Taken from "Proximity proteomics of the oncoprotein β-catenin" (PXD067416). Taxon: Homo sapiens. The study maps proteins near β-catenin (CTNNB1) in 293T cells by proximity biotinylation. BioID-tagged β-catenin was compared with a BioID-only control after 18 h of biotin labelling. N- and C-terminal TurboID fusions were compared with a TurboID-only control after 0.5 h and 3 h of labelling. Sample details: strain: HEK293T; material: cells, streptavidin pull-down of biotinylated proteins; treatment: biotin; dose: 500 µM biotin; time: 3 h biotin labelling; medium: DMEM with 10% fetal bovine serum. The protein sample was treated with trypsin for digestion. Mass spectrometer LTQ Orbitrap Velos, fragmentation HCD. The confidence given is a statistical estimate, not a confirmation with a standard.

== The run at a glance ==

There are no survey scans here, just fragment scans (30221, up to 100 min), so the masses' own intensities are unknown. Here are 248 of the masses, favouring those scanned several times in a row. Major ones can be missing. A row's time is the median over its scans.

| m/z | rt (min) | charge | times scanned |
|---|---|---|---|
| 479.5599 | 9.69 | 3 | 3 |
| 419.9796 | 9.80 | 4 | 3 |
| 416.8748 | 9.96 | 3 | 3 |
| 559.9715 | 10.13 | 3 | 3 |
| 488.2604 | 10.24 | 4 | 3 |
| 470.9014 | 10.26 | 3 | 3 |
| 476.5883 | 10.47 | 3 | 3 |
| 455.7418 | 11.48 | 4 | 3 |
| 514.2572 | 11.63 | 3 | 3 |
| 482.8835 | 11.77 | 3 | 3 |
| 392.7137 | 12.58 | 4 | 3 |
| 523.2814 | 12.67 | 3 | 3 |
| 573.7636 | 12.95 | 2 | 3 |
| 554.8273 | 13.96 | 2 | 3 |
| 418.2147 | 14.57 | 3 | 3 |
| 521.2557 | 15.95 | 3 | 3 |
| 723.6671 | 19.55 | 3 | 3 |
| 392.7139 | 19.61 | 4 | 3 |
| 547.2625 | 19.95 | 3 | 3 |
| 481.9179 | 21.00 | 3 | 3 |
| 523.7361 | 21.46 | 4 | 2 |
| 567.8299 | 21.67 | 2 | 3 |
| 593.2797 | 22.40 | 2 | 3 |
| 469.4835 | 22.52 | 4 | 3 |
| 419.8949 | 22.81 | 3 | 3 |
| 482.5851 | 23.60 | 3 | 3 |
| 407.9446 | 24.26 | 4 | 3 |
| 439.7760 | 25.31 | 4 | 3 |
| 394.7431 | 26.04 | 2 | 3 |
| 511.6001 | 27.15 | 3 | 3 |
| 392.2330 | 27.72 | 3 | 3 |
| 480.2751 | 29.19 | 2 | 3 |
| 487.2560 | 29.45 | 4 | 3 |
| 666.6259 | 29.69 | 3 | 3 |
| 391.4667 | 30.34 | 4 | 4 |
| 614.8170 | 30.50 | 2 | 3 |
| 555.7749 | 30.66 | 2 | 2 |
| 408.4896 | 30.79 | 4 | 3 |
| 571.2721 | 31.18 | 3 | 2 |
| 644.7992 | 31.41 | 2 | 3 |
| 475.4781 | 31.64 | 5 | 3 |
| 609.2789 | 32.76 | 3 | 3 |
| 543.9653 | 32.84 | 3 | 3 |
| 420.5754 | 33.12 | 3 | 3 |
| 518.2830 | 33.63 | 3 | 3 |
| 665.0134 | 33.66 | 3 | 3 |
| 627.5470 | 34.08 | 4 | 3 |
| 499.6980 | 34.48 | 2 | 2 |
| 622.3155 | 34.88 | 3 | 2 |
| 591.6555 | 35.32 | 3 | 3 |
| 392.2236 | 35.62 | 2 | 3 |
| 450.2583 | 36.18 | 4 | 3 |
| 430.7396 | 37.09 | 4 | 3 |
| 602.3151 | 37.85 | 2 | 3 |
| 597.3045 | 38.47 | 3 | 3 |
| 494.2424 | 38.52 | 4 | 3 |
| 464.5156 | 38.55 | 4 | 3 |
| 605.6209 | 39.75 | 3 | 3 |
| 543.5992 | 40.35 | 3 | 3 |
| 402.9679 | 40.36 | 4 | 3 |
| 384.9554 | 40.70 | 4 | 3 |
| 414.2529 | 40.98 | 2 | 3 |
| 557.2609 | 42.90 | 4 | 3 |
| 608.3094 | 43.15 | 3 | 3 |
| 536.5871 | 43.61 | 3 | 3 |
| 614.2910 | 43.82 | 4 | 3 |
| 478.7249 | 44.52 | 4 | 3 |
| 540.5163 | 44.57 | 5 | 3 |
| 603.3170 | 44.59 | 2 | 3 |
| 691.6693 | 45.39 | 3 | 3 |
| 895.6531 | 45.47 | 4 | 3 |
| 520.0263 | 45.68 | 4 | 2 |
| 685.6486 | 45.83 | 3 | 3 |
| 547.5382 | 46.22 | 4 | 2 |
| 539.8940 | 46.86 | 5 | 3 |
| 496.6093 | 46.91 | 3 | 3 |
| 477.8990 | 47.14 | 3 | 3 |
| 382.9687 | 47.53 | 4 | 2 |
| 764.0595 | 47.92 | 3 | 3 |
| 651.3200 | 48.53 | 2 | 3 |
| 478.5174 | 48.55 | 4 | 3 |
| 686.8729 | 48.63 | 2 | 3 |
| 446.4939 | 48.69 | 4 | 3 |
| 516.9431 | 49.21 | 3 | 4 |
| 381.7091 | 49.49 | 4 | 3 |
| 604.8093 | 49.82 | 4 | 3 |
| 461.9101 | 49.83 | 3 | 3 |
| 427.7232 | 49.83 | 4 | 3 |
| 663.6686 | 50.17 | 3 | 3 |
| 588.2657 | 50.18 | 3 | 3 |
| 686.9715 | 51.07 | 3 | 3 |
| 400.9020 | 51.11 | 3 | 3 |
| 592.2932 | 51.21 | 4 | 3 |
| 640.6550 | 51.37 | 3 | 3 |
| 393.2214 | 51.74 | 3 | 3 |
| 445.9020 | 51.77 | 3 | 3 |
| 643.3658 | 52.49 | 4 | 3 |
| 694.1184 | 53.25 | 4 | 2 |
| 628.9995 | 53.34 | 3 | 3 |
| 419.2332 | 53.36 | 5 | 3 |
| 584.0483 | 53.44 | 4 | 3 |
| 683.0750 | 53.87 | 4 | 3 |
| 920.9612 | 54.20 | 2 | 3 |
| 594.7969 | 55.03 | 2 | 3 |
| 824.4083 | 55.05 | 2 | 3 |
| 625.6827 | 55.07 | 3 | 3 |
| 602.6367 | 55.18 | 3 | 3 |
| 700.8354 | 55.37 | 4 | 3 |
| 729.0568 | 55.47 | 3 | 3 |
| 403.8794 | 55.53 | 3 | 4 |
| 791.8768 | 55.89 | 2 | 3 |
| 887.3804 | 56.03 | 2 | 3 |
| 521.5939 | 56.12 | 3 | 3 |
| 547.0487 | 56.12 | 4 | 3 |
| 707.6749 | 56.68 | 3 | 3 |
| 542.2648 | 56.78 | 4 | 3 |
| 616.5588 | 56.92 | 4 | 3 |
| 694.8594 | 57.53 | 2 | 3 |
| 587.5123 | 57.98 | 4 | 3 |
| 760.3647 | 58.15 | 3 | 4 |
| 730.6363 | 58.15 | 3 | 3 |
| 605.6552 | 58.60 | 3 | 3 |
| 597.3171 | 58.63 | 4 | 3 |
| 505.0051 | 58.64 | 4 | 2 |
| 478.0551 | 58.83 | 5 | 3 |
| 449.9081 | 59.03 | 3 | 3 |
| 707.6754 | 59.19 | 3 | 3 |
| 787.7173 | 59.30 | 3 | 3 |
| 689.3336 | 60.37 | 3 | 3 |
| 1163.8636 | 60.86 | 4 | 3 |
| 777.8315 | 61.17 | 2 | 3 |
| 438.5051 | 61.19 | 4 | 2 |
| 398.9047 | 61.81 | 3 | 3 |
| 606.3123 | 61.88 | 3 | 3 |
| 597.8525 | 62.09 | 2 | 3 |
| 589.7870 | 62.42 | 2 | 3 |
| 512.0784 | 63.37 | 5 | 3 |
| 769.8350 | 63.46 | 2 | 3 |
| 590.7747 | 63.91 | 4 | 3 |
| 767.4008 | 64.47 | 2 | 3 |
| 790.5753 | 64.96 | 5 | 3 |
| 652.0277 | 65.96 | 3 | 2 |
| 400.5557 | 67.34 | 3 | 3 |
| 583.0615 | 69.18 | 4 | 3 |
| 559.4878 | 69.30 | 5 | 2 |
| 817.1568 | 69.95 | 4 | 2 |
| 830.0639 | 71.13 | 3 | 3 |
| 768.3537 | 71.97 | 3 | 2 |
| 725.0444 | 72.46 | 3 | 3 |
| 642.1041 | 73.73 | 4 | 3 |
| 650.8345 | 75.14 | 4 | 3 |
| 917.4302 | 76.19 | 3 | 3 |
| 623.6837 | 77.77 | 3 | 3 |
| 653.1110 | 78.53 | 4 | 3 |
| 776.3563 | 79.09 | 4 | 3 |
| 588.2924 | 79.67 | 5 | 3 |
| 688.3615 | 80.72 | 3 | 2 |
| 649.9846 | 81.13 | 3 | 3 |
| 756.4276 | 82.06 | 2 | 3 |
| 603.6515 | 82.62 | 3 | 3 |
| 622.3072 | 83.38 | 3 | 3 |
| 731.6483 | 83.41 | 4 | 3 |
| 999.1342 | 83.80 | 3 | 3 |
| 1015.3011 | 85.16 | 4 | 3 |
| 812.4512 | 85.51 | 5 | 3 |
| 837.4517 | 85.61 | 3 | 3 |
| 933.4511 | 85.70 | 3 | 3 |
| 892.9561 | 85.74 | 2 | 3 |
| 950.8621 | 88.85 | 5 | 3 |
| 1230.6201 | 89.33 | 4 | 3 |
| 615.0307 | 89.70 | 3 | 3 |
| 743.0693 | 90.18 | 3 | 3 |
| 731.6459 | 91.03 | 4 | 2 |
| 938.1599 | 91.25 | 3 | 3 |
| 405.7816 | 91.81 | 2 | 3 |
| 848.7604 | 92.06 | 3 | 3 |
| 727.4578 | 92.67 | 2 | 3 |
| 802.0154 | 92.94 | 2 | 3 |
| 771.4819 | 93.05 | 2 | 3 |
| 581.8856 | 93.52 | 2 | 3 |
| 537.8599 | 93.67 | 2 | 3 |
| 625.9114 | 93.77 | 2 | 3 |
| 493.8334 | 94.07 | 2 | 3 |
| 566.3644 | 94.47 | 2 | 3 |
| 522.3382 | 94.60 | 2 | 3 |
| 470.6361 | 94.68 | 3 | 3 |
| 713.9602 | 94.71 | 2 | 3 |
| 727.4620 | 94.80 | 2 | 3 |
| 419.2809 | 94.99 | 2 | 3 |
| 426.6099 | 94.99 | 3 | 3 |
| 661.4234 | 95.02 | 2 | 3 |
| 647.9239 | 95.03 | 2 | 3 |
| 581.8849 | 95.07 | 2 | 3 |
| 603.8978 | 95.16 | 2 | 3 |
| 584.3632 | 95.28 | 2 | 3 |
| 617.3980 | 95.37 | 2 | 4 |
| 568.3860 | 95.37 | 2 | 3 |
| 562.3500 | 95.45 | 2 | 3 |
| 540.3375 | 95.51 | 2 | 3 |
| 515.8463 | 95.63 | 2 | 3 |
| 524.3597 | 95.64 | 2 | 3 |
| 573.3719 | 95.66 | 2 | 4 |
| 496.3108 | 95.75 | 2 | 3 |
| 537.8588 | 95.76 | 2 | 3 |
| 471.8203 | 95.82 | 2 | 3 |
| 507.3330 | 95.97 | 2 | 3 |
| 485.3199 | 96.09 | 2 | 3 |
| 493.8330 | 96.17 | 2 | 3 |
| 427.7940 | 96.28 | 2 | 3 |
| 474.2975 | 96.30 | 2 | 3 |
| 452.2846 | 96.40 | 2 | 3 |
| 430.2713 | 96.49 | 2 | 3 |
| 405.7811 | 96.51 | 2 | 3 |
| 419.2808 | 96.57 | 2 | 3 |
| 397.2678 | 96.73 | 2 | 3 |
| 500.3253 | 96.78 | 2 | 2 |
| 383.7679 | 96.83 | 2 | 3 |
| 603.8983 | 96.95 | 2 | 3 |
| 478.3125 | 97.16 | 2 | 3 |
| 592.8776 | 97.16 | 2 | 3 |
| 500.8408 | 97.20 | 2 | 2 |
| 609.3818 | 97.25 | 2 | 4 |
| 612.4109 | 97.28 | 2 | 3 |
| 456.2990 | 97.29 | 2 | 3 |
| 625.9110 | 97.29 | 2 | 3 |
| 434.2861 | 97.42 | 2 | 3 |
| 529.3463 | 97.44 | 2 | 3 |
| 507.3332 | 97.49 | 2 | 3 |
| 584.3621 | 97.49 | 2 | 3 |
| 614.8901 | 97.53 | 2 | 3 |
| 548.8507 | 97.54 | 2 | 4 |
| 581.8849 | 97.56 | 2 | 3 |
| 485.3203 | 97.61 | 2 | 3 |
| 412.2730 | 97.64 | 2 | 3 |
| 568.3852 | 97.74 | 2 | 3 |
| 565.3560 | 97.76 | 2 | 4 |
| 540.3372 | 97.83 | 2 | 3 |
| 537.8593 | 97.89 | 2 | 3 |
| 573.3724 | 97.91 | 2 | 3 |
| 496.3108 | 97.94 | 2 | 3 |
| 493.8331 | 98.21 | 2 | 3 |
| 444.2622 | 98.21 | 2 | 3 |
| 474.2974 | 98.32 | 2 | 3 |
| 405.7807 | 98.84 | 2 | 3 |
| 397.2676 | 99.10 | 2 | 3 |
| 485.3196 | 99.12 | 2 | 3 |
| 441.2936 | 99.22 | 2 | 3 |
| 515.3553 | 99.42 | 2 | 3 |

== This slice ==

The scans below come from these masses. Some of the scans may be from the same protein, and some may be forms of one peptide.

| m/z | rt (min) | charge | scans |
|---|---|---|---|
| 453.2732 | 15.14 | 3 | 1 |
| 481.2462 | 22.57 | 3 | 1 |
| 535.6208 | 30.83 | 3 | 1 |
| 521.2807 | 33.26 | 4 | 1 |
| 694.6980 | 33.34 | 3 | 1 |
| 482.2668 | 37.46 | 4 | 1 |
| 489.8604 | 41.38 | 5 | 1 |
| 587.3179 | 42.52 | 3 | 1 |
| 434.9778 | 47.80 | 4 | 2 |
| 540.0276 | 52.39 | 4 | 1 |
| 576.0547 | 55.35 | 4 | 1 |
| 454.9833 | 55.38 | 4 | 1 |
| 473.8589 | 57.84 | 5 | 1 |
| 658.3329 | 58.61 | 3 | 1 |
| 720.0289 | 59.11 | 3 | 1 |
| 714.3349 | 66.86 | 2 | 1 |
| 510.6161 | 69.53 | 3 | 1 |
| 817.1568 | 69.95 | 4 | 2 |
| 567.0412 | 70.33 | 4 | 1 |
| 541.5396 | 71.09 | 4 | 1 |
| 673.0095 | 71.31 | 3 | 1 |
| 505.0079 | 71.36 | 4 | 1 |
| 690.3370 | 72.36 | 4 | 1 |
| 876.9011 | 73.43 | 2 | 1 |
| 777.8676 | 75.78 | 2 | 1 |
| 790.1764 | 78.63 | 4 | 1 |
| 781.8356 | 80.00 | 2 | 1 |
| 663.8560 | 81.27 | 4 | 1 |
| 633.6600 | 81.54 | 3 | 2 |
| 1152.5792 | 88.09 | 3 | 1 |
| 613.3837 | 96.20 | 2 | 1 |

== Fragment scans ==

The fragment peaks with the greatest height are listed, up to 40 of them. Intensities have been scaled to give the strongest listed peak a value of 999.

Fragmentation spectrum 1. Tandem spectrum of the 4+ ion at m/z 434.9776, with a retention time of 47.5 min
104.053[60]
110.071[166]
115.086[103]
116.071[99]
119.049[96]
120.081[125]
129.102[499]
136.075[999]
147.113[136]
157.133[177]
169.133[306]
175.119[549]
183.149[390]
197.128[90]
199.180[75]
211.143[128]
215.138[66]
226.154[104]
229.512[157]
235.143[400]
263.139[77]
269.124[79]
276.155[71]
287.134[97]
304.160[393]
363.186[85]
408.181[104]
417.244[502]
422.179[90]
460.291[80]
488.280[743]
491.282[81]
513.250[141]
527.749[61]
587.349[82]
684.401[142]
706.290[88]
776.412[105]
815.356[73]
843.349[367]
Interpretation: YGAHNYHPLPVALER
How sure: almost certain, 99%
Next best: none close
Protein: Ornithine aminotransferase, mitochondrial (OAT, P04181)
Assigned peaks: {"immonium H": 110.071, "immonium Y": 136.075, "internal PV-CO": 169.133, "y1": 175.119, "internal PL-CO": 183.149, "internal PV": 197.128, "internal PL": 211.143, "y2-NH3": 287.134, "y2": 304.160, "y3": 417.244, "b7 2+": 422.179, "y4": 488.280, "y5": 587.349, "y6": 684.401, "b6": 706.290, "a7": 815.356, "b7": 843.349}

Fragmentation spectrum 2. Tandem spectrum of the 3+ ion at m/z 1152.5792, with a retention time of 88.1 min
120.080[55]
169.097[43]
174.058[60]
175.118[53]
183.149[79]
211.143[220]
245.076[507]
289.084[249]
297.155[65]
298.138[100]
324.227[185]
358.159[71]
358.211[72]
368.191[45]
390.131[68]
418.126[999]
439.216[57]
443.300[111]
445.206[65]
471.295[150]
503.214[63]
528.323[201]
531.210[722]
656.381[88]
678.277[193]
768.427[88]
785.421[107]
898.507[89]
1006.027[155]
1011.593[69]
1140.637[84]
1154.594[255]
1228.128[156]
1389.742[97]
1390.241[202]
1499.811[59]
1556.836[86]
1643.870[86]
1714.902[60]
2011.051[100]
Interpretation: [Acetyl]-MDELFPLIFPAEPAQASGPYVEIIEQPKQR
How sure: highly likely, 90%
Next best: none close
Protein: Transcription factor p65 (RELA, Q04206)
Assigned peaks: {"immonium F": 120.080, "internal PA": 169.097, "b1": 174.058, "y1": 175.118, "internal PL-CO": 183.149, "internal PL": 211.143, "internal DE": 245.076, "b2": 289.084, "internal PAQ": 297.155, "internal PAE": 298.138, "internal PLI": 324.227, "internal DEL": 358.159, "internal LFP": 358.211, "internal PAQA": 368.191, "a3": 390.131, "b3": 418.126, "internal FPAE": 445.206, "internal LFPL": 471.295, "a4": 503.214, "y4": 528.323, "b4": 531.210, "y5": 656.381, "b5": 678.277, "y6": 785.421, "y7": 898.507, "y18 2+": 1006.027, "y8": 1011.593, "y9": 1140.637, "y21 2+": 1154.594, "y22 2+": 1228.128, "y25 2+": 1389.742, "y25 2+ isotope": 1390.241, "y12": 1499.811, "y13": 1556.836, "y14": 1643.870, "y15": 1714.902, "y18": 2011.051}

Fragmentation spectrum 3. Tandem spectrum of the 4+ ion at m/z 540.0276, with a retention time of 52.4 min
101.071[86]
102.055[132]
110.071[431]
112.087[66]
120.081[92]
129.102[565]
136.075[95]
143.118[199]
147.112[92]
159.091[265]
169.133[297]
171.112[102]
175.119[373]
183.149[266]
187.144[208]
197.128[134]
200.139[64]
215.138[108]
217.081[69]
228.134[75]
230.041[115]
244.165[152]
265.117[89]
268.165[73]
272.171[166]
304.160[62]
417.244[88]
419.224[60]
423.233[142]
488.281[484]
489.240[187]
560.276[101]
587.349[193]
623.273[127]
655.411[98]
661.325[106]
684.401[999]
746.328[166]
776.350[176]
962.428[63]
Relative to scan 1, this peptide measures about 420.20 Da heavier. The peaks in common include scan 1's y1, y2, y3, y4, y5 and y6.
Interpretation: EYKYGAHNYHPLPVALER
How sure: highly likely, 90%
Next best: none close
Protein: Ornithine aminotransferase, mitochondrial (OAT, P04181)
Assigned peaks: {"a1": 102.055, "immonium H": 110.071, "immonium R-NH3": 112.087, "immonium Y": 136.075, "internal VA-CO": 143.118, "internal PV-CO": 169.133, "internal VA": 171.112, "y1": 175.119, "internal PV": 197.128, "a2": 265.117, "internal PVA": 268.165, "y2": 304.160, "y3": 417.244, "y4": 488.281, "y5": 587.349, "y6": 684.401}

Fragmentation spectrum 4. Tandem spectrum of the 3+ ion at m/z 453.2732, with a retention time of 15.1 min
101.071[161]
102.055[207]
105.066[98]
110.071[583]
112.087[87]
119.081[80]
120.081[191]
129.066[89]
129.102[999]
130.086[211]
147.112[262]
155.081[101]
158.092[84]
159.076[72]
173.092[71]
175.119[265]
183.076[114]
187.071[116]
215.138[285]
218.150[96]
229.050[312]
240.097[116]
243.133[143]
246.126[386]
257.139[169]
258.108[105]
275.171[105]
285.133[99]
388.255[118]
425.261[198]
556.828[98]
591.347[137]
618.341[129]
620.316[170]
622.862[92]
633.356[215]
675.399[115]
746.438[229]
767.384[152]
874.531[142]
Interpretation: LEQIKKTELGAK
How sure: almost certain, 99%
Next best: none close
Protein: Eukaryotic translation initiation factor 3 subunit A (EIF3A, Q14152)
Assigned peaks: {"immonium Q": 101.071, "immonium E": 102.055, "y1-H2O": 129.102, "y1-NH3": 130.086, "y1": 147.112, "a2": 215.138, "y2": 218.150, "b2": 243.133, "y3": 275.171, "y4": 388.255, "y6": 618.341, "y11 2+": 622.862, "y7": 746.438, "y8": 874.531}

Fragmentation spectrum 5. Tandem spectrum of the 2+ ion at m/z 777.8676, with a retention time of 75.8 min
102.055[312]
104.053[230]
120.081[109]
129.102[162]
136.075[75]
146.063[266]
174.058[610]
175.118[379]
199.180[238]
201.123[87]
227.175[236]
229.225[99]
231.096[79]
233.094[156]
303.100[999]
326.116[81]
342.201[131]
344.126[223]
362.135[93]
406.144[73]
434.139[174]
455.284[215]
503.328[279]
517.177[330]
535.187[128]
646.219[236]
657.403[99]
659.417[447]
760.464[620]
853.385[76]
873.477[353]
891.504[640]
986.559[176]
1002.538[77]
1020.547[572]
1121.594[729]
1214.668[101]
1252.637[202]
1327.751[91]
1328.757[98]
Interpretation: [Acetyl]-MEMTEMTGVSLKR
How sure: almost certain, 99%
Next best: none close
Protein: Pseudouridylate synthase 7 homolog (PUS7, Q96PZ0)
Assigned peaks: {"immonium E": 102.055, "immonium M": 104.053, "a1": 146.063, "b1": 174.058, "y1": 175.118, "internal SL": 201.123, "internal TE": 231.096, "internal MT": 233.094, "b2": 303.100, "internal EMT-H2O": 344.126, "internal EMT": 362.135, "a3": 406.144, "b3": 434.139, "y4": 503.328, "b4-H2O": 517.177, "b4": 535.187, "b5-H2O": 646.219, "y6": 659.417, "y7": 760.464, "y8": 891.504, "y9-H2O": 1002.538, "y9": 1020.547, "y10": 1121.594, "y11": 1252.637}

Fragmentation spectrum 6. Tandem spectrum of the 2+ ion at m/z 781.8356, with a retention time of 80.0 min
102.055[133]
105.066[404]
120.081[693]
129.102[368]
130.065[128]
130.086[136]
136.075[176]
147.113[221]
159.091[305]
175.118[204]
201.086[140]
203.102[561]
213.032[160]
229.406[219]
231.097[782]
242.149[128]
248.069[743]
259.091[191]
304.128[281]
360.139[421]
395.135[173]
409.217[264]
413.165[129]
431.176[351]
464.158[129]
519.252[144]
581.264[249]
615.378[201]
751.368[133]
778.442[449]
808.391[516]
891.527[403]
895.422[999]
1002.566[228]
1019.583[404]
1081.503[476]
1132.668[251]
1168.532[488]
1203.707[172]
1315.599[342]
Interpretation: SC[Carbamidomethyl]FSWSGGLGDFSR
How sure: almost certain, 99%
Next best: none close
Protein: Exonuclease 1 (EXO1, Q9UQ84)
Assigned peaks: {"immonium F": 120.081, "immonium W": 159.091, "y1": 175.118, "b2": 248.069, "b3": 395.135, "y3": 409.217, "b4-H2O": 464.158, "y5": 581.264, "y7": 751.368, "y8": 808.391, "y9": 895.422, "y10": 1081.503, "y11": 1168.532, "y12": 1315.599}

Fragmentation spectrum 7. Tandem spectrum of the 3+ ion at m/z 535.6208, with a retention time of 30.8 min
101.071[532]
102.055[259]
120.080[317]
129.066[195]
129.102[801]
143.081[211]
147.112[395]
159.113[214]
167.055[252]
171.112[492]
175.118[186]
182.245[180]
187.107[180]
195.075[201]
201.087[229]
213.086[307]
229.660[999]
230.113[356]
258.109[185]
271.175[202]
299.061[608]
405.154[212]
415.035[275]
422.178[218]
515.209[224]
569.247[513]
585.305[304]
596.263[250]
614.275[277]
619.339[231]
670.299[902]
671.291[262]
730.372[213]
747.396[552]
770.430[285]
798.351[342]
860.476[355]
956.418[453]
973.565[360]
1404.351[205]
Interpretation: QESTSVLLQQSEKK
How sure: highly likely, 90%
Next best: none close
Protein: Desmoglein-2 (DSG2, Q14126)
Assigned peaks: {"a1": 101.071, "immonium E": 102.055, "y1-H2O": 129.102, "y1": 147.112, "a2": 230.113, "b2": 258.109, "b5-H2O": 515.209, "b6-H2O": 614.275, "y5": 619.339, "y6-NH3": 730.372, "y6": 747.396, "y7": 860.476, "y8": 973.565}
Probable second peptide in the scan: LGTQTFC[Carbamidomethyl]SR (2+, m/z 535.26): b2 171.112, y1 175.118, y3 422.178, y4 569.247, y5 670.299, y6 798.351, y8 956.418

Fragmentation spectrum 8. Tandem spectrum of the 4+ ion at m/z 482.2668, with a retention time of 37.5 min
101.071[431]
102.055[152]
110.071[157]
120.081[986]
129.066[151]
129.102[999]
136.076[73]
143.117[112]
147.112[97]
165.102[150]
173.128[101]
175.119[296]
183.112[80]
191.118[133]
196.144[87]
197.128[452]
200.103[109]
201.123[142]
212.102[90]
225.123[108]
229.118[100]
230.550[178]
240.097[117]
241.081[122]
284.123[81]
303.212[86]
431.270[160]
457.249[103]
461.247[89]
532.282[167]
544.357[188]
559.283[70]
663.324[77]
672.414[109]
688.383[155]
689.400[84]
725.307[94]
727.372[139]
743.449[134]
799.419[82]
Interpretation: QLQEEDLKAQAQLQKR
How sure: highly likely, 90%
Next best: none close
Protein: Coiled-coil domain-containing protein 50 (CCDC50, Q8IVM0)
Assigned peaks: {"a1": 101.071, "immonium E": 102.055, "y1": 175.119, "b2-NH3": 225.123, "y2": 303.212, "y3": 431.270, "y4": 544.357, "y5": 672.414, "b6-H2O": 725.307, "y6": 743.449}

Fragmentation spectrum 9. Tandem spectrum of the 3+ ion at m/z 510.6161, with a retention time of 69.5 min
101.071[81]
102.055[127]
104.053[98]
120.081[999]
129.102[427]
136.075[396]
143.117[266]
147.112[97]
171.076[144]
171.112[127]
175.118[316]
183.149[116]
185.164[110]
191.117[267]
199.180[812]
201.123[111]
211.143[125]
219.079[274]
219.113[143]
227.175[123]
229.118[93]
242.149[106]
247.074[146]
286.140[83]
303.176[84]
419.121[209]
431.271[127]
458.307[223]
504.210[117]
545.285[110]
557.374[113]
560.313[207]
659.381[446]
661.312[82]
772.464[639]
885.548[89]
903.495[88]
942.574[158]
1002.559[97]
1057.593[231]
Interpretation: LLDMDGIIVEKQR
How sure: almost certain, 99%
Next best: none close
Protein: Eukaryotic translation initiation factor 3 subunit A (EIF3A, Q14152)
Assigned peaks: {"immonium Q": 101.071, "immonium E": 102.055, "immonium M": 104.053, "y1": 175.118, "a2": 199.180, "b2": 227.175, "internal DGI": 286.140, "y2": 303.176, "internal DMDG": 419.121, "y3": 431.271, "y4": 560.313, "y5": 659.381, "y6": 772.464, "y7": 885.548, "y8": 942.574, "y9": 1057.593}

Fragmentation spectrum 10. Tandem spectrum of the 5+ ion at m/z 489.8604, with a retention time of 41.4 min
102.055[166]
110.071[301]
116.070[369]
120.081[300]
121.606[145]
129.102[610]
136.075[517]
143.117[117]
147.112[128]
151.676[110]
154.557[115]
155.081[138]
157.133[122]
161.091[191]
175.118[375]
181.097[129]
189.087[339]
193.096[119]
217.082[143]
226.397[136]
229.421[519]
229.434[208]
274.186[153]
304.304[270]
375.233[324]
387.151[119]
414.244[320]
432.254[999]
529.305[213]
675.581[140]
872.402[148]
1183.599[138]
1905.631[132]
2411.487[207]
Interpretation: STDTTKTHPTIKINGYTGPGTVR
How sure: highly likely, 90%
Next best: none close
Protein: Transcription factor p65 (RELA, Q04206)
Assigned peaks: {"immonium H": 110.071, "immonium Y": 136.075, "internal GP": 155.081, "a2": 161.091, "y1": 175.118, "b2": 189.087, "internal TD": 217.082, "y2": 274.186, "y3": 375.233, "b4-H2O": 387.151, "y4-H2O": 414.244, "y4": 432.254, "y5": 529.305, "b8": 872.402, "b11": 1183.599}

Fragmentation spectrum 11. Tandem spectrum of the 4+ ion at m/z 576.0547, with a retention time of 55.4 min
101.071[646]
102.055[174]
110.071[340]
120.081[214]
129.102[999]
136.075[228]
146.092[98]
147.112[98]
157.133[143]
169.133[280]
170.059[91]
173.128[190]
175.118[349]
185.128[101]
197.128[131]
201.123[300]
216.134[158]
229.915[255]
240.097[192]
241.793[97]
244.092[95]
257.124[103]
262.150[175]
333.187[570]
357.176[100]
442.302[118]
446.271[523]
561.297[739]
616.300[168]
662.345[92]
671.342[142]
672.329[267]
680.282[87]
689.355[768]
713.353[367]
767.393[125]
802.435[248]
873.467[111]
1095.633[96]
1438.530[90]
Interpretation: LSKLTKEDEQQQALQDIASR
How sure: almost certain, 99%
Next best: none close
Protein: DNA ligase 3 (LIG3, P49916)
Assigned peaks: {"immonium Q": 101.071, "immonium E": 102.055, "internal AL-CO": 157.133, "a2": 173.128, "y1": 175.118, "internal AL": 185.128, "b2": 201.123, "internal SK": 216.134, "internal QD": 244.092, "internal QQ": 257.124, "y2": 262.150, "y3": 333.187, "internal LQD": 357.176, "b4": 442.302, "y4": 446.271, "y5": 561.297, "y6-H2O": 671.342, "y6-NH3": 672.329, "y6": 689.355, "y7": 802.435}

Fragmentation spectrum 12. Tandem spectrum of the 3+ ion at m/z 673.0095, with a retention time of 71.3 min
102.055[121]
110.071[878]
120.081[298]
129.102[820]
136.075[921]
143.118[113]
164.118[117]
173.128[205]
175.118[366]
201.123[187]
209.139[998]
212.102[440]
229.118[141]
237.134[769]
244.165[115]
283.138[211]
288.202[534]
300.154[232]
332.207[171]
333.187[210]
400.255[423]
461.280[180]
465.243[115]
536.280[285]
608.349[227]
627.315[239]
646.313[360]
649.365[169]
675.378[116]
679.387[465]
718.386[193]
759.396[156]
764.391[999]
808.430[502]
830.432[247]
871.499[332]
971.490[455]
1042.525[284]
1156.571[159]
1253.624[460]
Interpretation: HVLDALDPNAYEAFKASR
How sure: almost certain, 99%
Next best: none close
Protein: DNA ligase 3 (LIG3, P49916)
Assigned peaks: {"immonium E": 102.055, "immonium H": 110.071, "immonium F": 120.081, "immonium Y": 136.075, "y1": 175.118, "internal LD-CO": 201.123, "a2": 209.139, "internal PN": 212.102, "internal LD": 229.118, "b2": 237.134, "internal PNA": 283.138, "internal LDA": 300.154, "b3-H2O": 332.207, "y3": 333.187, "y4": 461.280, "b4": 465.243, "b5": 536.280, "y5": 608.349, "y11 2+": 627.315, "b6": 649.365, "y6": 679.387, "b7": 764.391, "y7": 808.430, "y8": 971.490, "y9": 1042.525, "y10": 1156.571, "y11": 1253.624}

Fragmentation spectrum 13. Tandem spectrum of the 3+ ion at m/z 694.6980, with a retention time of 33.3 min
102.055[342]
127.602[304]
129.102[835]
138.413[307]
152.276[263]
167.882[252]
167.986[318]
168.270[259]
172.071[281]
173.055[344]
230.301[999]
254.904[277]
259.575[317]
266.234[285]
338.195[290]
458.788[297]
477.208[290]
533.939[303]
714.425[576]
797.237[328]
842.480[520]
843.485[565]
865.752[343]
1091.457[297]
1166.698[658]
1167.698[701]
Interpretation: DGNGEVTDKPVKQAQVQIR
How sure: about even, 60%
Next best: something else - about even, 40%
Protein: Desmoglein-2 (DSG2, Q14126), if the peptide is right
Assigned peaks: {"immonium E": 102.055, "b2": 173.055, "y6": 714.425, "y7": 842.480, "y7 isotope": 843.485, "y10": 1166.698, "y10 isotope": 1167.698}

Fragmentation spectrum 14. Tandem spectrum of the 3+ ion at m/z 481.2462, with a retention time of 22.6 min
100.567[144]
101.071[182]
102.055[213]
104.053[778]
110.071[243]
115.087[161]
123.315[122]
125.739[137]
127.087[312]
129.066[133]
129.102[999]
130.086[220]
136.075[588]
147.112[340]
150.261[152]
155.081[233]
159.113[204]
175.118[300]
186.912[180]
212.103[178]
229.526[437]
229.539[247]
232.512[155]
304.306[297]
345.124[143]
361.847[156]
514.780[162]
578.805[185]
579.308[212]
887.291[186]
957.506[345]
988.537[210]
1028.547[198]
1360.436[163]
Interpretation: unidentified

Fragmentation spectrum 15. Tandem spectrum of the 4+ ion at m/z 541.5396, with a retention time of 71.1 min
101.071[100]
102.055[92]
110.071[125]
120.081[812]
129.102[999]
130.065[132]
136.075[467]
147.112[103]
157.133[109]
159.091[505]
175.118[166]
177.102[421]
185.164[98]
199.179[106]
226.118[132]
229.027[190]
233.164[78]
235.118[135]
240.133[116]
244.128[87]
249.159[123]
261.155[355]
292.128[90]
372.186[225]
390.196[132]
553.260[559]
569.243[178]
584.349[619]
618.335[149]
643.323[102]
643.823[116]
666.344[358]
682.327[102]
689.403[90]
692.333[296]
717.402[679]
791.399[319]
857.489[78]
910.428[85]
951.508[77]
Interpretation: NRFSLVPHNYGLVLYENK
How sure: almost certain, 99%
Next best: none close
Protein: Protein Niban 2 (NIBAN2, Q96TA1)
Assigned peaks: {"immonium E": 102.055, "immonium H": 110.071, "immonium F": 120.081, "y1-H2O": 129.102, "immonium Y": 136.075, "y1": 147.112, "internal PH": 235.118, "y2-NH3": 244.128, "y2": 261.155, "y3-H2O": 372.186, "y3": 390.196, "y4": 553.260, "internal PHNYG": 569.243, "b5": 618.335, "b11 2+": 643.323, "b11 2+ isotope": 643.823, "y5": 666.344, "internal PHNYGL": 682.327, "a6": 689.403, "b6": 717.402, "b8": 951.508}

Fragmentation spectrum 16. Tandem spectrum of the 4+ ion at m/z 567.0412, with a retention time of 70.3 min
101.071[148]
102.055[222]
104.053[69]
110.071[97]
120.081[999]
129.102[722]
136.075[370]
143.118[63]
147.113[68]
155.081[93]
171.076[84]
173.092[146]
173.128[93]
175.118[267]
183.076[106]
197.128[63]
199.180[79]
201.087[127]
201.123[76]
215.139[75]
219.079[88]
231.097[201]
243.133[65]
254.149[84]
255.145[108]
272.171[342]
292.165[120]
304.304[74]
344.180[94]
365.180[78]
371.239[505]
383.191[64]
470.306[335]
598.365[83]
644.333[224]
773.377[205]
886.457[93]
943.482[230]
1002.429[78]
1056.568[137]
Interpretation: YKVDC[Carbamidomethyl]EAVRGDIFNQVVPR
How sure: highly likely, 90%
Next best: none close
Protein: NAD-dependent protein deacetylase sirtuin-1 (SIRT1, Q96EB6)
Assigned peaks: {"immonium Q": 101.071, "immonium E": 102.055, "immonium F": 120.081, "immonium Y": 136.075, "internal EA-CO": 173.092, "y1": 175.118, "internal EA-H2O": 183.076, "internal VP": 197.128, "internal EA": 201.087, "y2-NH3": 255.145, "y2": 272.171, "b2": 292.165, "y3": 371.239, "y4": 470.306, "y5": 598.365}

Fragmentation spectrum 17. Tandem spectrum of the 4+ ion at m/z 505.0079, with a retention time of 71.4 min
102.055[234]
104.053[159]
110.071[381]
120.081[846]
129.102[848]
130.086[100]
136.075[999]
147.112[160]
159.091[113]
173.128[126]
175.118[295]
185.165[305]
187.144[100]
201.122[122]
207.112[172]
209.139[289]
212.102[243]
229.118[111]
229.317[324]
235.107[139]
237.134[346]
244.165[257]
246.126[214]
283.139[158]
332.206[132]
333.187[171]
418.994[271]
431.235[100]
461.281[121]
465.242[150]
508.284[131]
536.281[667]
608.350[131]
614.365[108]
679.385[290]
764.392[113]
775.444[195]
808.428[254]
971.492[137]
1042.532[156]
Same neutral mass as scan 12, at another charge and at about the same time. Recurring here: that scan's y1, y3, y4, y5, y6, y7, y8 and y9.
Interpretation: HVLDALDPNAYEAFKASR
How sure: almost certain, 99%
Next best: none close
Protein: DNA ligase 3 (LIG3, P49916)
Assigned peaks: {"immonium E": 102.055, "immonium H": 110.071, "immonium F": 120.081, "immonium Y": 136.075, "y1": 175.118, "internal LD-CO": 201.122, "internal AY-CO": 207.112, "a2": 209.139, "internal PN": 212.102, "internal LD": 229.118, "internal AY": 235.107, "b2": 237.134, "internal PNA": 283.139, "b3-H2O": 332.206, "y3": 333.187, "y4": 461.281, "b4": 465.242, "a5": 508.284, "b5": 536.281, "y5": 608.350, "y6": 679.385, "b7": 764.392, "y7": 808.428, "y8": 971.492, "y9": 1042.532}

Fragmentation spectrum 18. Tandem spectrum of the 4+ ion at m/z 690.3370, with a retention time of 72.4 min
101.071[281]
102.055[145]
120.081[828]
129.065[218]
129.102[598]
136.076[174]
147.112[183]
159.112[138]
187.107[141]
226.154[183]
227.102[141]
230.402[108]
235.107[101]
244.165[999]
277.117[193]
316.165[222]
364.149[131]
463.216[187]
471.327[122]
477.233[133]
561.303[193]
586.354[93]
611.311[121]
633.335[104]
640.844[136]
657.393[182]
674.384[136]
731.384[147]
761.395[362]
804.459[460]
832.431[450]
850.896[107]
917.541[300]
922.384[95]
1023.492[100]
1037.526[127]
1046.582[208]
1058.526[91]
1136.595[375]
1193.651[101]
Interpretation: GAENSKGYDFEIKFNPEAGANC[Carbamidomethyl]LVK
How sure: highly likely, 90%
Next best: none close
Protein: Kinetochore protein NDC80 homolog (NDC80, O14777)
Assigned peaks: {"a2": 101.071, "immonium E": 102.055, "immonium F": 120.081, "b2": 129.065, "y1-H2O": 129.102, "immonium Y": 136.076, "y1": 147.112, "y5": 633.335, "y7": 761.395, "y8": 832.431, "b15 2+": 850.896, "b9": 922.384, "y10": 1058.526}

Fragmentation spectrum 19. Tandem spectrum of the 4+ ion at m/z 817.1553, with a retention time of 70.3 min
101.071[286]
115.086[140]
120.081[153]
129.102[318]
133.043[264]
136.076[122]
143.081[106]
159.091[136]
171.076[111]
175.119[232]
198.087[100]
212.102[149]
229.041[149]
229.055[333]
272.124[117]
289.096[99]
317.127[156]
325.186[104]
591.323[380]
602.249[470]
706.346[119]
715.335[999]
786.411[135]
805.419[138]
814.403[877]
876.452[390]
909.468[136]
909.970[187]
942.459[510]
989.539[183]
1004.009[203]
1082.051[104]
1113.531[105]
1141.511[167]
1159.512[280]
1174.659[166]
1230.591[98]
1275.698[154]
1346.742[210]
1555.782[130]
Interpretation: RQDSDLVQC[Carbamidomethyl]GVTSPSSAEATGKLAVDTFPAR at M+2
How sure: almost certain, 99%
Next best: none close
Protein: Chromobox protein homolog 8 (CBX8, Q9HC52)
Assigned peaks: {"immonium Q": 101.071, "immonium F": 120.081, "immonium C(cam)": 133.043, "y1": 175.119, "internal SPS": 272.124, "internal QC[Carbamidomethyl]": 289.096, "internal C[Carbamidomethyl]GV": 317.127, "y5": 591.323, "b5": 602.249, "y6": 706.346, "b6": 715.335, "a7": 786.411, "y7": 805.419, "b7": 814.403, "y8": 876.452, "y18 2+": 909.468, "y18 2+ isotope": 909.970, "b8": 942.459, "y9": 989.539, "b10-H2O": 1141.511, "b10": 1159.512, "y11": 1174.659, "y12": 1275.698, "y13": 1346.742}

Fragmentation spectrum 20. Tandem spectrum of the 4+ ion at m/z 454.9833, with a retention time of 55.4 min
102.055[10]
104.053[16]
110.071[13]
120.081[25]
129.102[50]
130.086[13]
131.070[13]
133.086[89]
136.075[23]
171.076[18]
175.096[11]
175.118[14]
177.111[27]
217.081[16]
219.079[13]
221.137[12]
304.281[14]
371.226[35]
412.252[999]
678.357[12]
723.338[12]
Interpretation: TDMDQIITSKEHLASK
How sure: about even, 60%
Next best: something else - about even, 40%
Protein: Protein Niban 2 (NIBAN2, Q96TA1), if the peptide is right
Assigned peaks: {"immonium E": 102.055, "immonium M": 104.053, "immonium H": 110.071, "y1-H2O": 129.102, "y1-NH3": 130.086, "b2": 217.081}

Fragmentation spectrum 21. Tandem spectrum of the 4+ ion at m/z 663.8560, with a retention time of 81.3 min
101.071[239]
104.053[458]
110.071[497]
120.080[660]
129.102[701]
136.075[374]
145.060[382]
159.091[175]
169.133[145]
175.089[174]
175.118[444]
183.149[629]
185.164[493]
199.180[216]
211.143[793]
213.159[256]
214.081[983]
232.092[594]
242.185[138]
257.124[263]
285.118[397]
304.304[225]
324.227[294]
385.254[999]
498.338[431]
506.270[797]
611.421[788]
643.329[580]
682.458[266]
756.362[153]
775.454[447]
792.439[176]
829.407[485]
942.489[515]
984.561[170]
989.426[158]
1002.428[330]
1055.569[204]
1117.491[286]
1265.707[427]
Interpretation: SGSAPILKC[Carbamidomethyl]PTQFPLILWHPYAR
How sure: highly likely, 90%
Next best: none close
Protein: Protein Niban 2 (NIBAN2, Q96TA1)
Assigned peaks: {"immonium Q": 101.071, "immonium H": 110.071, "immonium F": 120.080, "immonium Y": 136.075, "b2": 145.060, "immonium W": 159.091, "y1": 175.118, "internal PI-CO": 183.149, "internal PI": 211.143, "b3-H2O": 214.081, "b3": 232.092, "internal LK": 242.185, "b4-H2O": 285.118, "internal PIL": 324.227, "y4": 506.270, "y5": 643.329, "y6": 829.407, "y7": 942.489, "y8": 1055.569, "y10": 1265.707}

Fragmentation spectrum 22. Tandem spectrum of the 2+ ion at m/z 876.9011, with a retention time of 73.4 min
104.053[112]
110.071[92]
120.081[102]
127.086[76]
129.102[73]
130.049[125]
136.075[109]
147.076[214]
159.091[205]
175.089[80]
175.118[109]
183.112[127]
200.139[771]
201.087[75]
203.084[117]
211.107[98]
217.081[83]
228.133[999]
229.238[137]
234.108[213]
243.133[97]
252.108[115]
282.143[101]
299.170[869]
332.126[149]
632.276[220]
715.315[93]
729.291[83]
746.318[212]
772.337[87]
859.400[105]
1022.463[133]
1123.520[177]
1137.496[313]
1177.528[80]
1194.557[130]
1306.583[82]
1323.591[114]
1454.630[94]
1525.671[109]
Interpretation: NLAMEATYINHNFSQ
How sure: almost certain, 99%
Next best: none close
Protein: Eukaryotic translation initiation factor 3 subunit D (EIF3D, O15371)
Assigned peaks: {"immonium M": 104.053, "immonium H": 110.071, "immonium F": 120.081, "y1-NH3": 130.049, "immonium Y": 136.075, "y1": 147.076, "internal AM-CO": 175.089, "a2": 200.139, "internal EA": 201.087, "internal AM": 203.084, "b2-NH3": 211.107, "y2-NH3": 217.081, "b2": 228.133, "y2": 234.108, "internal NH": 252.108, "b3-NH3": 282.143, "b3": 299.170, "internal AME": 332.126, "y5": 632.276, "y6-NH3": 729.291, "y6": 746.318, "y7": 859.400, "y8": 1022.463, "y9": 1123.520, "y10-NH3": 1177.528, "y10": 1194.557, "y11": 1323.591, "y12": 1454.630, "y13": 1525.671}

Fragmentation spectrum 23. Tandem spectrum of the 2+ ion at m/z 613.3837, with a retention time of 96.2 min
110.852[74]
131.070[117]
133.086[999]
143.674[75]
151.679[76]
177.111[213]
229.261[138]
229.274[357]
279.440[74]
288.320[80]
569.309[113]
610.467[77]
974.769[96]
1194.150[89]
Interpretation: LVPQMRKVVR
How sure: about even, 60%
Next best: something else - about even, 40%
Protein: Sodium leak channel NALCN (NALCN, Q8IZF0), if the peptide is right
Assigned peaks: {"b5": 569.309}

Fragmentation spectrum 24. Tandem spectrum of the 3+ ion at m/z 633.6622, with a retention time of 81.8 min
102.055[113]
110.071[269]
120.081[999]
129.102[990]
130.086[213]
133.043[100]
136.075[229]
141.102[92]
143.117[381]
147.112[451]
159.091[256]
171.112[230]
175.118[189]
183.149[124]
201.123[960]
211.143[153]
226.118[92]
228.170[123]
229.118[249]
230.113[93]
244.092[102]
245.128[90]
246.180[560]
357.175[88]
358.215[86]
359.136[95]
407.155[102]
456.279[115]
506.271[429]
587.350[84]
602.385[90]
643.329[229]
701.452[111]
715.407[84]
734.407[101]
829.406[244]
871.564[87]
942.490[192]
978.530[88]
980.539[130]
Compared with scan 21, this peptide measures about 753.43 Da lighter. The peaks in common include that scan's y1, y4, y5, y6 and y7.
Interpretation: C[Carbamidomethyl]PTQFPLILWHPYAR
How sure: highly likely, 90%
Next best: none close
Protein: Protein Niban 2 (NIBAN2, Q96TA1)
Assigned peaks: {"immonium H": 110.071, "immonium F": 120.081, "a1": 133.043, "immonium Y": 136.075, "immonium W": 159.091, "y1": 175.118, "y4-NH3 2+": 245.128, "b3": 359.136, "y4": 506.271, "y5": 643.329, "y6": 829.406, "y7": 942.490}

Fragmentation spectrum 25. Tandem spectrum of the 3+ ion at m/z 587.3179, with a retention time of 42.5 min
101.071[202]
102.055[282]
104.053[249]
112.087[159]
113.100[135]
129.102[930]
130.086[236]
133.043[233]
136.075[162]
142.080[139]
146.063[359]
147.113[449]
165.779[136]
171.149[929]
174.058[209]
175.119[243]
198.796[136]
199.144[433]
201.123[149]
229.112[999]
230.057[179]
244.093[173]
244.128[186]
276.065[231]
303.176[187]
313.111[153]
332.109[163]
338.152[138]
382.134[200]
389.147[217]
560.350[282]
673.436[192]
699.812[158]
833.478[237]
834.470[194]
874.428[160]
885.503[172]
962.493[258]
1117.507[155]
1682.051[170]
Interpretation: no reliable match

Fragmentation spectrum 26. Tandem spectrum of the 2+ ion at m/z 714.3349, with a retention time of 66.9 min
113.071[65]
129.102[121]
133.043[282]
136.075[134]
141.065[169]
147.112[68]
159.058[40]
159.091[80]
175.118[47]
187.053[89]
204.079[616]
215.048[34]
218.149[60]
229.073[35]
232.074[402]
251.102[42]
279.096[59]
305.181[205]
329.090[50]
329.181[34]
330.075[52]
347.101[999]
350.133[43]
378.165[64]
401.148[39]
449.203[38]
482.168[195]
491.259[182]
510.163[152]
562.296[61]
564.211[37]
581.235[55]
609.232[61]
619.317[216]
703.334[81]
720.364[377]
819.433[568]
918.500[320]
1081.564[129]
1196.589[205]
Interpretation: C[Carbamidomethyl]ADYVVTGAWSAK
How sure: almost certain, 99%
Next best: none close
Protein: Phosphoserine aminotransferase (PSAT1, Q9Y617)
Assigned peaks: {"y1-H2O": 129.102, "a1": 133.043, "immonium Y": 136.075, "y1": 147.112, "immonium W": 159.091, "a2": 204.079, "y2": 218.149, "b2": 232.074, "internal DY-CO": 251.102, "internal DY": 279.096, "y3": 305.181, "b3-H2O": 329.090, "internal VTGA": 329.181, "b3": 347.101, "internal ADY": 350.133, "internal DYV": 378.165, "internal ADYV": 449.203, "a4": 482.168, "y4": 491.259, "b4": 510.163, "y5": 562.296, "a5": 581.235, "b5": 609.232, "y6": 619.317, "y7-NH3": 703.334, "y7": 720.364, "y8": 819.433, "y9": 918.500, "y10": 1081.564, "y11": 1196.589}

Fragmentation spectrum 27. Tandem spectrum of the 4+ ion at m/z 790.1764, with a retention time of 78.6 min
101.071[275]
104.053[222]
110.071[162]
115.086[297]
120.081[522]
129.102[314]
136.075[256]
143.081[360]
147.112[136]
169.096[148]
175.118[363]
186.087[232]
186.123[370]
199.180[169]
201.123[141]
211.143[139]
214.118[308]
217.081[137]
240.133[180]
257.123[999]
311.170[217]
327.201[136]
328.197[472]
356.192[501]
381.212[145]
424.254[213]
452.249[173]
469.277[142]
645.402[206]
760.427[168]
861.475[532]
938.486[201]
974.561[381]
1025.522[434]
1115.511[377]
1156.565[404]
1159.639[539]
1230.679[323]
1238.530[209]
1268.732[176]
Interpretation: AANVLLSEQGDVKLADFGVAGQLTDTQIKR
How sure: highly likely, 90%
Next best: none close
Protein: Serine/threonine-protein kinase 26 (STK26, Q9P289) (or a close relative)
Assigned peaks: {"immonium Q": 101.071, "a2": 115.086, "immonium F": 120.081, "b2": 143.081, "y1": 175.118, "internal AN": 186.087, "internal NV-CO": 186.123, "internal LS": 201.123, "internal NV": 214.118, "internal SE": 217.081, "b3": 257.123, "internal NVL": 327.201, "a4": 328.197, "b4": 356.192, "b5-NH3": 452.249, "b5": 469.277, "y5": 645.402, "y6": 760.427, "y7": 861.475, "y8": 974.561, "y10": 1159.639, "y11": 1230.679}
Probable second peptide in the scan: QRFPLGGDDEVMSSTLQQFSK (3+, m/z 790.72): y1 147.112, y3 381.212, y8 938.486, y9 1025.522, b10 1115.511, y10 1156.565

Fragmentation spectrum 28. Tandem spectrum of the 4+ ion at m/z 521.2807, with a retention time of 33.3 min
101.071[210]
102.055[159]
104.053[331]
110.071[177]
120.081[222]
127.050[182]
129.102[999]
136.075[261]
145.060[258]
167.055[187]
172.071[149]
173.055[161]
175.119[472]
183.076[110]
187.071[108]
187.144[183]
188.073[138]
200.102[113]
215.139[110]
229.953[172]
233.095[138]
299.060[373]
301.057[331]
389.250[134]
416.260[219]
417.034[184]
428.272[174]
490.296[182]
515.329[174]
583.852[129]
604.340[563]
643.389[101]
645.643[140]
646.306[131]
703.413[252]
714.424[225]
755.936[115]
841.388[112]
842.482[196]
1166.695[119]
Interpretation: DGNGEVTDKPVKQAQVQIR
How sure: almost certain, 99%
Next best: none close
Protein: Desmoglein-2 (DSG2, Q14126)
Assigned peaks: {"immonium Q": 101.071, "immonium E": 102.055, "a2": 145.060, "b2": 173.055, "y1": 175.119, "y3": 416.260, "y4": 515.329, "y10 2+": 583.852, "y5": 643.389, "y6": 714.424, "y13 2+": 755.936, "y7": 842.482, "y10": 1166.695}

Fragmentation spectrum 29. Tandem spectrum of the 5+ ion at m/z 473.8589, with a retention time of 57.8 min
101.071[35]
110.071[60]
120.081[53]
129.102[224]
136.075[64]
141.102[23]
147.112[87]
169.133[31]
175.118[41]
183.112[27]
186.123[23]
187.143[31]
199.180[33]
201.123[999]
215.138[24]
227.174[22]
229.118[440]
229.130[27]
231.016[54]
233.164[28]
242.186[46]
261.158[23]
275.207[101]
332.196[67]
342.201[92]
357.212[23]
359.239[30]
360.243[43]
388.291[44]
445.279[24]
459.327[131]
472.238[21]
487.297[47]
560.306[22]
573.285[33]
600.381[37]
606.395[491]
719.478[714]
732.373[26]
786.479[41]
Interpretation: unidentified
A peptide near this m/z would explain some peaks: DIIFAIKK (2+, m/z 474.30): y1 147.112, b2 229.118, y2 275.207, b3 342.201, y3 388.291, y4 459.327, b5 560.306, y5 606.395, y6 719.478

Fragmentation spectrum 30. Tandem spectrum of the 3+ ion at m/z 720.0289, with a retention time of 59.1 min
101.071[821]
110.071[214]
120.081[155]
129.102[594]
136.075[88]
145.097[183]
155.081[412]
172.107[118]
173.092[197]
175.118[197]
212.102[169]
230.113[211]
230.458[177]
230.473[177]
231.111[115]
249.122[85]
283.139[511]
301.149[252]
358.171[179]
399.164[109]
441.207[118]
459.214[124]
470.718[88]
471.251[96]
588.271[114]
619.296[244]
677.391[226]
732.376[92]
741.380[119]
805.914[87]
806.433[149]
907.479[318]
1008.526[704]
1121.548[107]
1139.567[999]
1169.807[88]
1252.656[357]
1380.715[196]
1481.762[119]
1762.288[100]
Interpretation: ATQFTGATGAIMTTETTKTAR
How sure: almost certain, 99%
Next best: none close
Protein: Desmoglein-2 (DSG2, Q14126)
Assigned peaks: {"immonium Q": 101.071, "immonium F": 120.081, "a2": 145.097, "b2-H2O": 155.081, "b2": 173.092, "y1": 175.118, "internal TQ-H2O": 212.102, "internal TQ": 230.113, "internal FT-H2O": 231.111, "internal FT": 249.122, "b3-H2O": 283.139, "b3": 301.149, "b6-H2O": 588.271, "y6": 677.391, "y14-H2O 2+": 732.376, "y14 2+": 741.380, "y7": 806.433, "y8": 907.479, "y9": 1008.526, "y10-H2O": 1121.548, "y10": 1139.567, "y11": 1252.656, "y13": 1380.715, "y14": 1481.762}

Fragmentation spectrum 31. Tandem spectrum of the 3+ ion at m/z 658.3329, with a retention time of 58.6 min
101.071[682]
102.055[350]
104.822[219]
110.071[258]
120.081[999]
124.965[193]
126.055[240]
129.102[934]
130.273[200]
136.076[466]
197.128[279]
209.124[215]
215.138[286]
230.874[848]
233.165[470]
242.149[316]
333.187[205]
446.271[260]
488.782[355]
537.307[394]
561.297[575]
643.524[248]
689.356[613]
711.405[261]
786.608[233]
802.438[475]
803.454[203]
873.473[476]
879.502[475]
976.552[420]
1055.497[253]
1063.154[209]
Compared with scan 11, this peptide measures about 328.21 Da lighter. Recurring here: that scan's y3, y4, y5, y6 and y7.
Interpretation: LTKEDEQQQALQDIASR
How sure: highly likely, 90%
Next best: none close
Protein: DNA ligase 3 (LIG3, P49916)
Assigned peaks: {"immonium Q": 101.071, "immonium E": 102.055, "b2-H2O": 197.128, "b2": 215.138, "y3": 333.187, "y4": 446.271, "y5": 561.297, "y6": 689.356, "y7": 802.438, "y8": 873.473}

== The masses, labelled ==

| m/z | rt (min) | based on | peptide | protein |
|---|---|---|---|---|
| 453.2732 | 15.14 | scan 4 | LEQIKKTELGAK | EIF3A |
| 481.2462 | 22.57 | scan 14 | unlabelled | - |
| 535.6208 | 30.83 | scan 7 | QESTSVLLQQSEKK | DSG2 |
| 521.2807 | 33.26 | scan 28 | DGNGEVTDKPVKQAQVQIR | DSG2 |
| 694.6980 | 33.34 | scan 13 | DGNGEVTDKPVKQAQVQIR (uncertain) | DSG2, if the peptide is right |
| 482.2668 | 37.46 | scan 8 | QLQEEDLKAQAQLQKR | CCDC50 |
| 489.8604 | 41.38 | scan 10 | STDTTKTHPTIKINGYTGPGTVR | RELA |
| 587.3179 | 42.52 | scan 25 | unlabelled | - |
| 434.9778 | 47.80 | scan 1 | YGAHNYHPLPVALER | OAT |
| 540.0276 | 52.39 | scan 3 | EYKYGAHNYHPLPVALER | OAT |
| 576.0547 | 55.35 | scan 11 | LSKLTKEDEQQQALQDIASR | LIG3 |
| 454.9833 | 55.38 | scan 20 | TDMDQIITSKEHLASK (uncertain) | NIBAN2, if the peptide is right |
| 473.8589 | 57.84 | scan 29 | unlabelled | - |
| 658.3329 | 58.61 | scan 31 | LTKEDEQQQALQDIASR | LIG3 |
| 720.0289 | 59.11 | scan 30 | ATQFTGATGAIMTTETTKTAR | DSG2 |
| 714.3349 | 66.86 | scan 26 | C[Carbamidomethyl]ADYVVTGAWSAK | PSAT1 |
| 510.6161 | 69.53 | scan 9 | LLDMDGIIVEKQR | EIF3A |
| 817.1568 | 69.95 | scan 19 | RQDSDLVQC[Carbamidomethyl]GVTSPSSAEATGKLAVDTFPAR at M+2 | CBX8 |
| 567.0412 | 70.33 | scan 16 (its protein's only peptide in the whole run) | YKVDC[Carbamidomethyl]EAVRGDIFNQVVPR | SIRT1 (rests on one peptide) |
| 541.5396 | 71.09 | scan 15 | NRFSLVPHNYGLVLYENK | NIBAN2 |
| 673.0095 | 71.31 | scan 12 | HVLDALDPNAYEAFKASR | LIG3 |
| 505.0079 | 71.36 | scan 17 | HVLDALDPNAYEAFKASR | LIG3 |
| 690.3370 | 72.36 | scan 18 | GAENSKGYDFEIKFNPEAGANC[Carbamidomethyl]LVK | NDC80 |
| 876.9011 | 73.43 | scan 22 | NLAMEATYINHNFSQ | EIF3D |
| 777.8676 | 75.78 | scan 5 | [Acetyl]-MEMTEMTGVSLKR | PUS7 |
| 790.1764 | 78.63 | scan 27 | AANVLLSEQGDVKLADFGVAGQLTDTQIKR | STK26 (or a close relative) |
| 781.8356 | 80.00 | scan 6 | SC[Carbamidomethyl]FSWSGGLGDFSR | EXO1 |
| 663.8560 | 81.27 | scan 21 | SGSAPILKC[Carbamidomethyl]PTQFPLILWHPYAR | NIBAN2 |
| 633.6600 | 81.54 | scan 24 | C[Carbamidomethyl]PTQFPLILWHPYAR | NIBAN2 |
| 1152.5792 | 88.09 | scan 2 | [Acetyl]-MDELFPLIFPAEPAQASGPYVEIIEQPKQR | RELA |
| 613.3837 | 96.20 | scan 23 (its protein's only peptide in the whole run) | LVPQMRKVVR (uncertain) | NALCN, if the peptide is right (rests on one peptide) |

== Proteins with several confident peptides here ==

- Scans 1 and 3: 2 peptides of Ornithine aminotransferase, mitochondrial (OAT, P04181). These scans cover residues 47-64 of its 439 residues.
- Scans 2 and 10: 2 peptides of Transcription factor p65 (RELA, Q04206). These scans cover residues 1-30 and 51-73 of its 551 residues.
- Scans 4 and 9: 2 peptides of Eukaryotic translation initiation factor 3 subunit A (EIF3A, Q14152). These scans cover residues 341-353 and 640-651 of its 1382 residues.
- Scans 7, 28 and 30: 3 peptides of Desmoglein-2 (DSG2, Q14126). These scans cover residues 243-261, 549-562 and 729-749 of its 1118 residues. Scan 13 may belong here too.
- Scans 11, 12, 17 and 31: 3 peptides of DNA ligase 3 (LIG3, P49916). These scans cover residues 384-403 and 428-445 of its 1009 residues.
- Scans 15, 21 and 24: 3 peptides of Protein Niban 2 (NIBAN2, Q96TA1). These scans cover residues 87-104 and 146-168 of its 746 residues. Scan 20 may belong here too.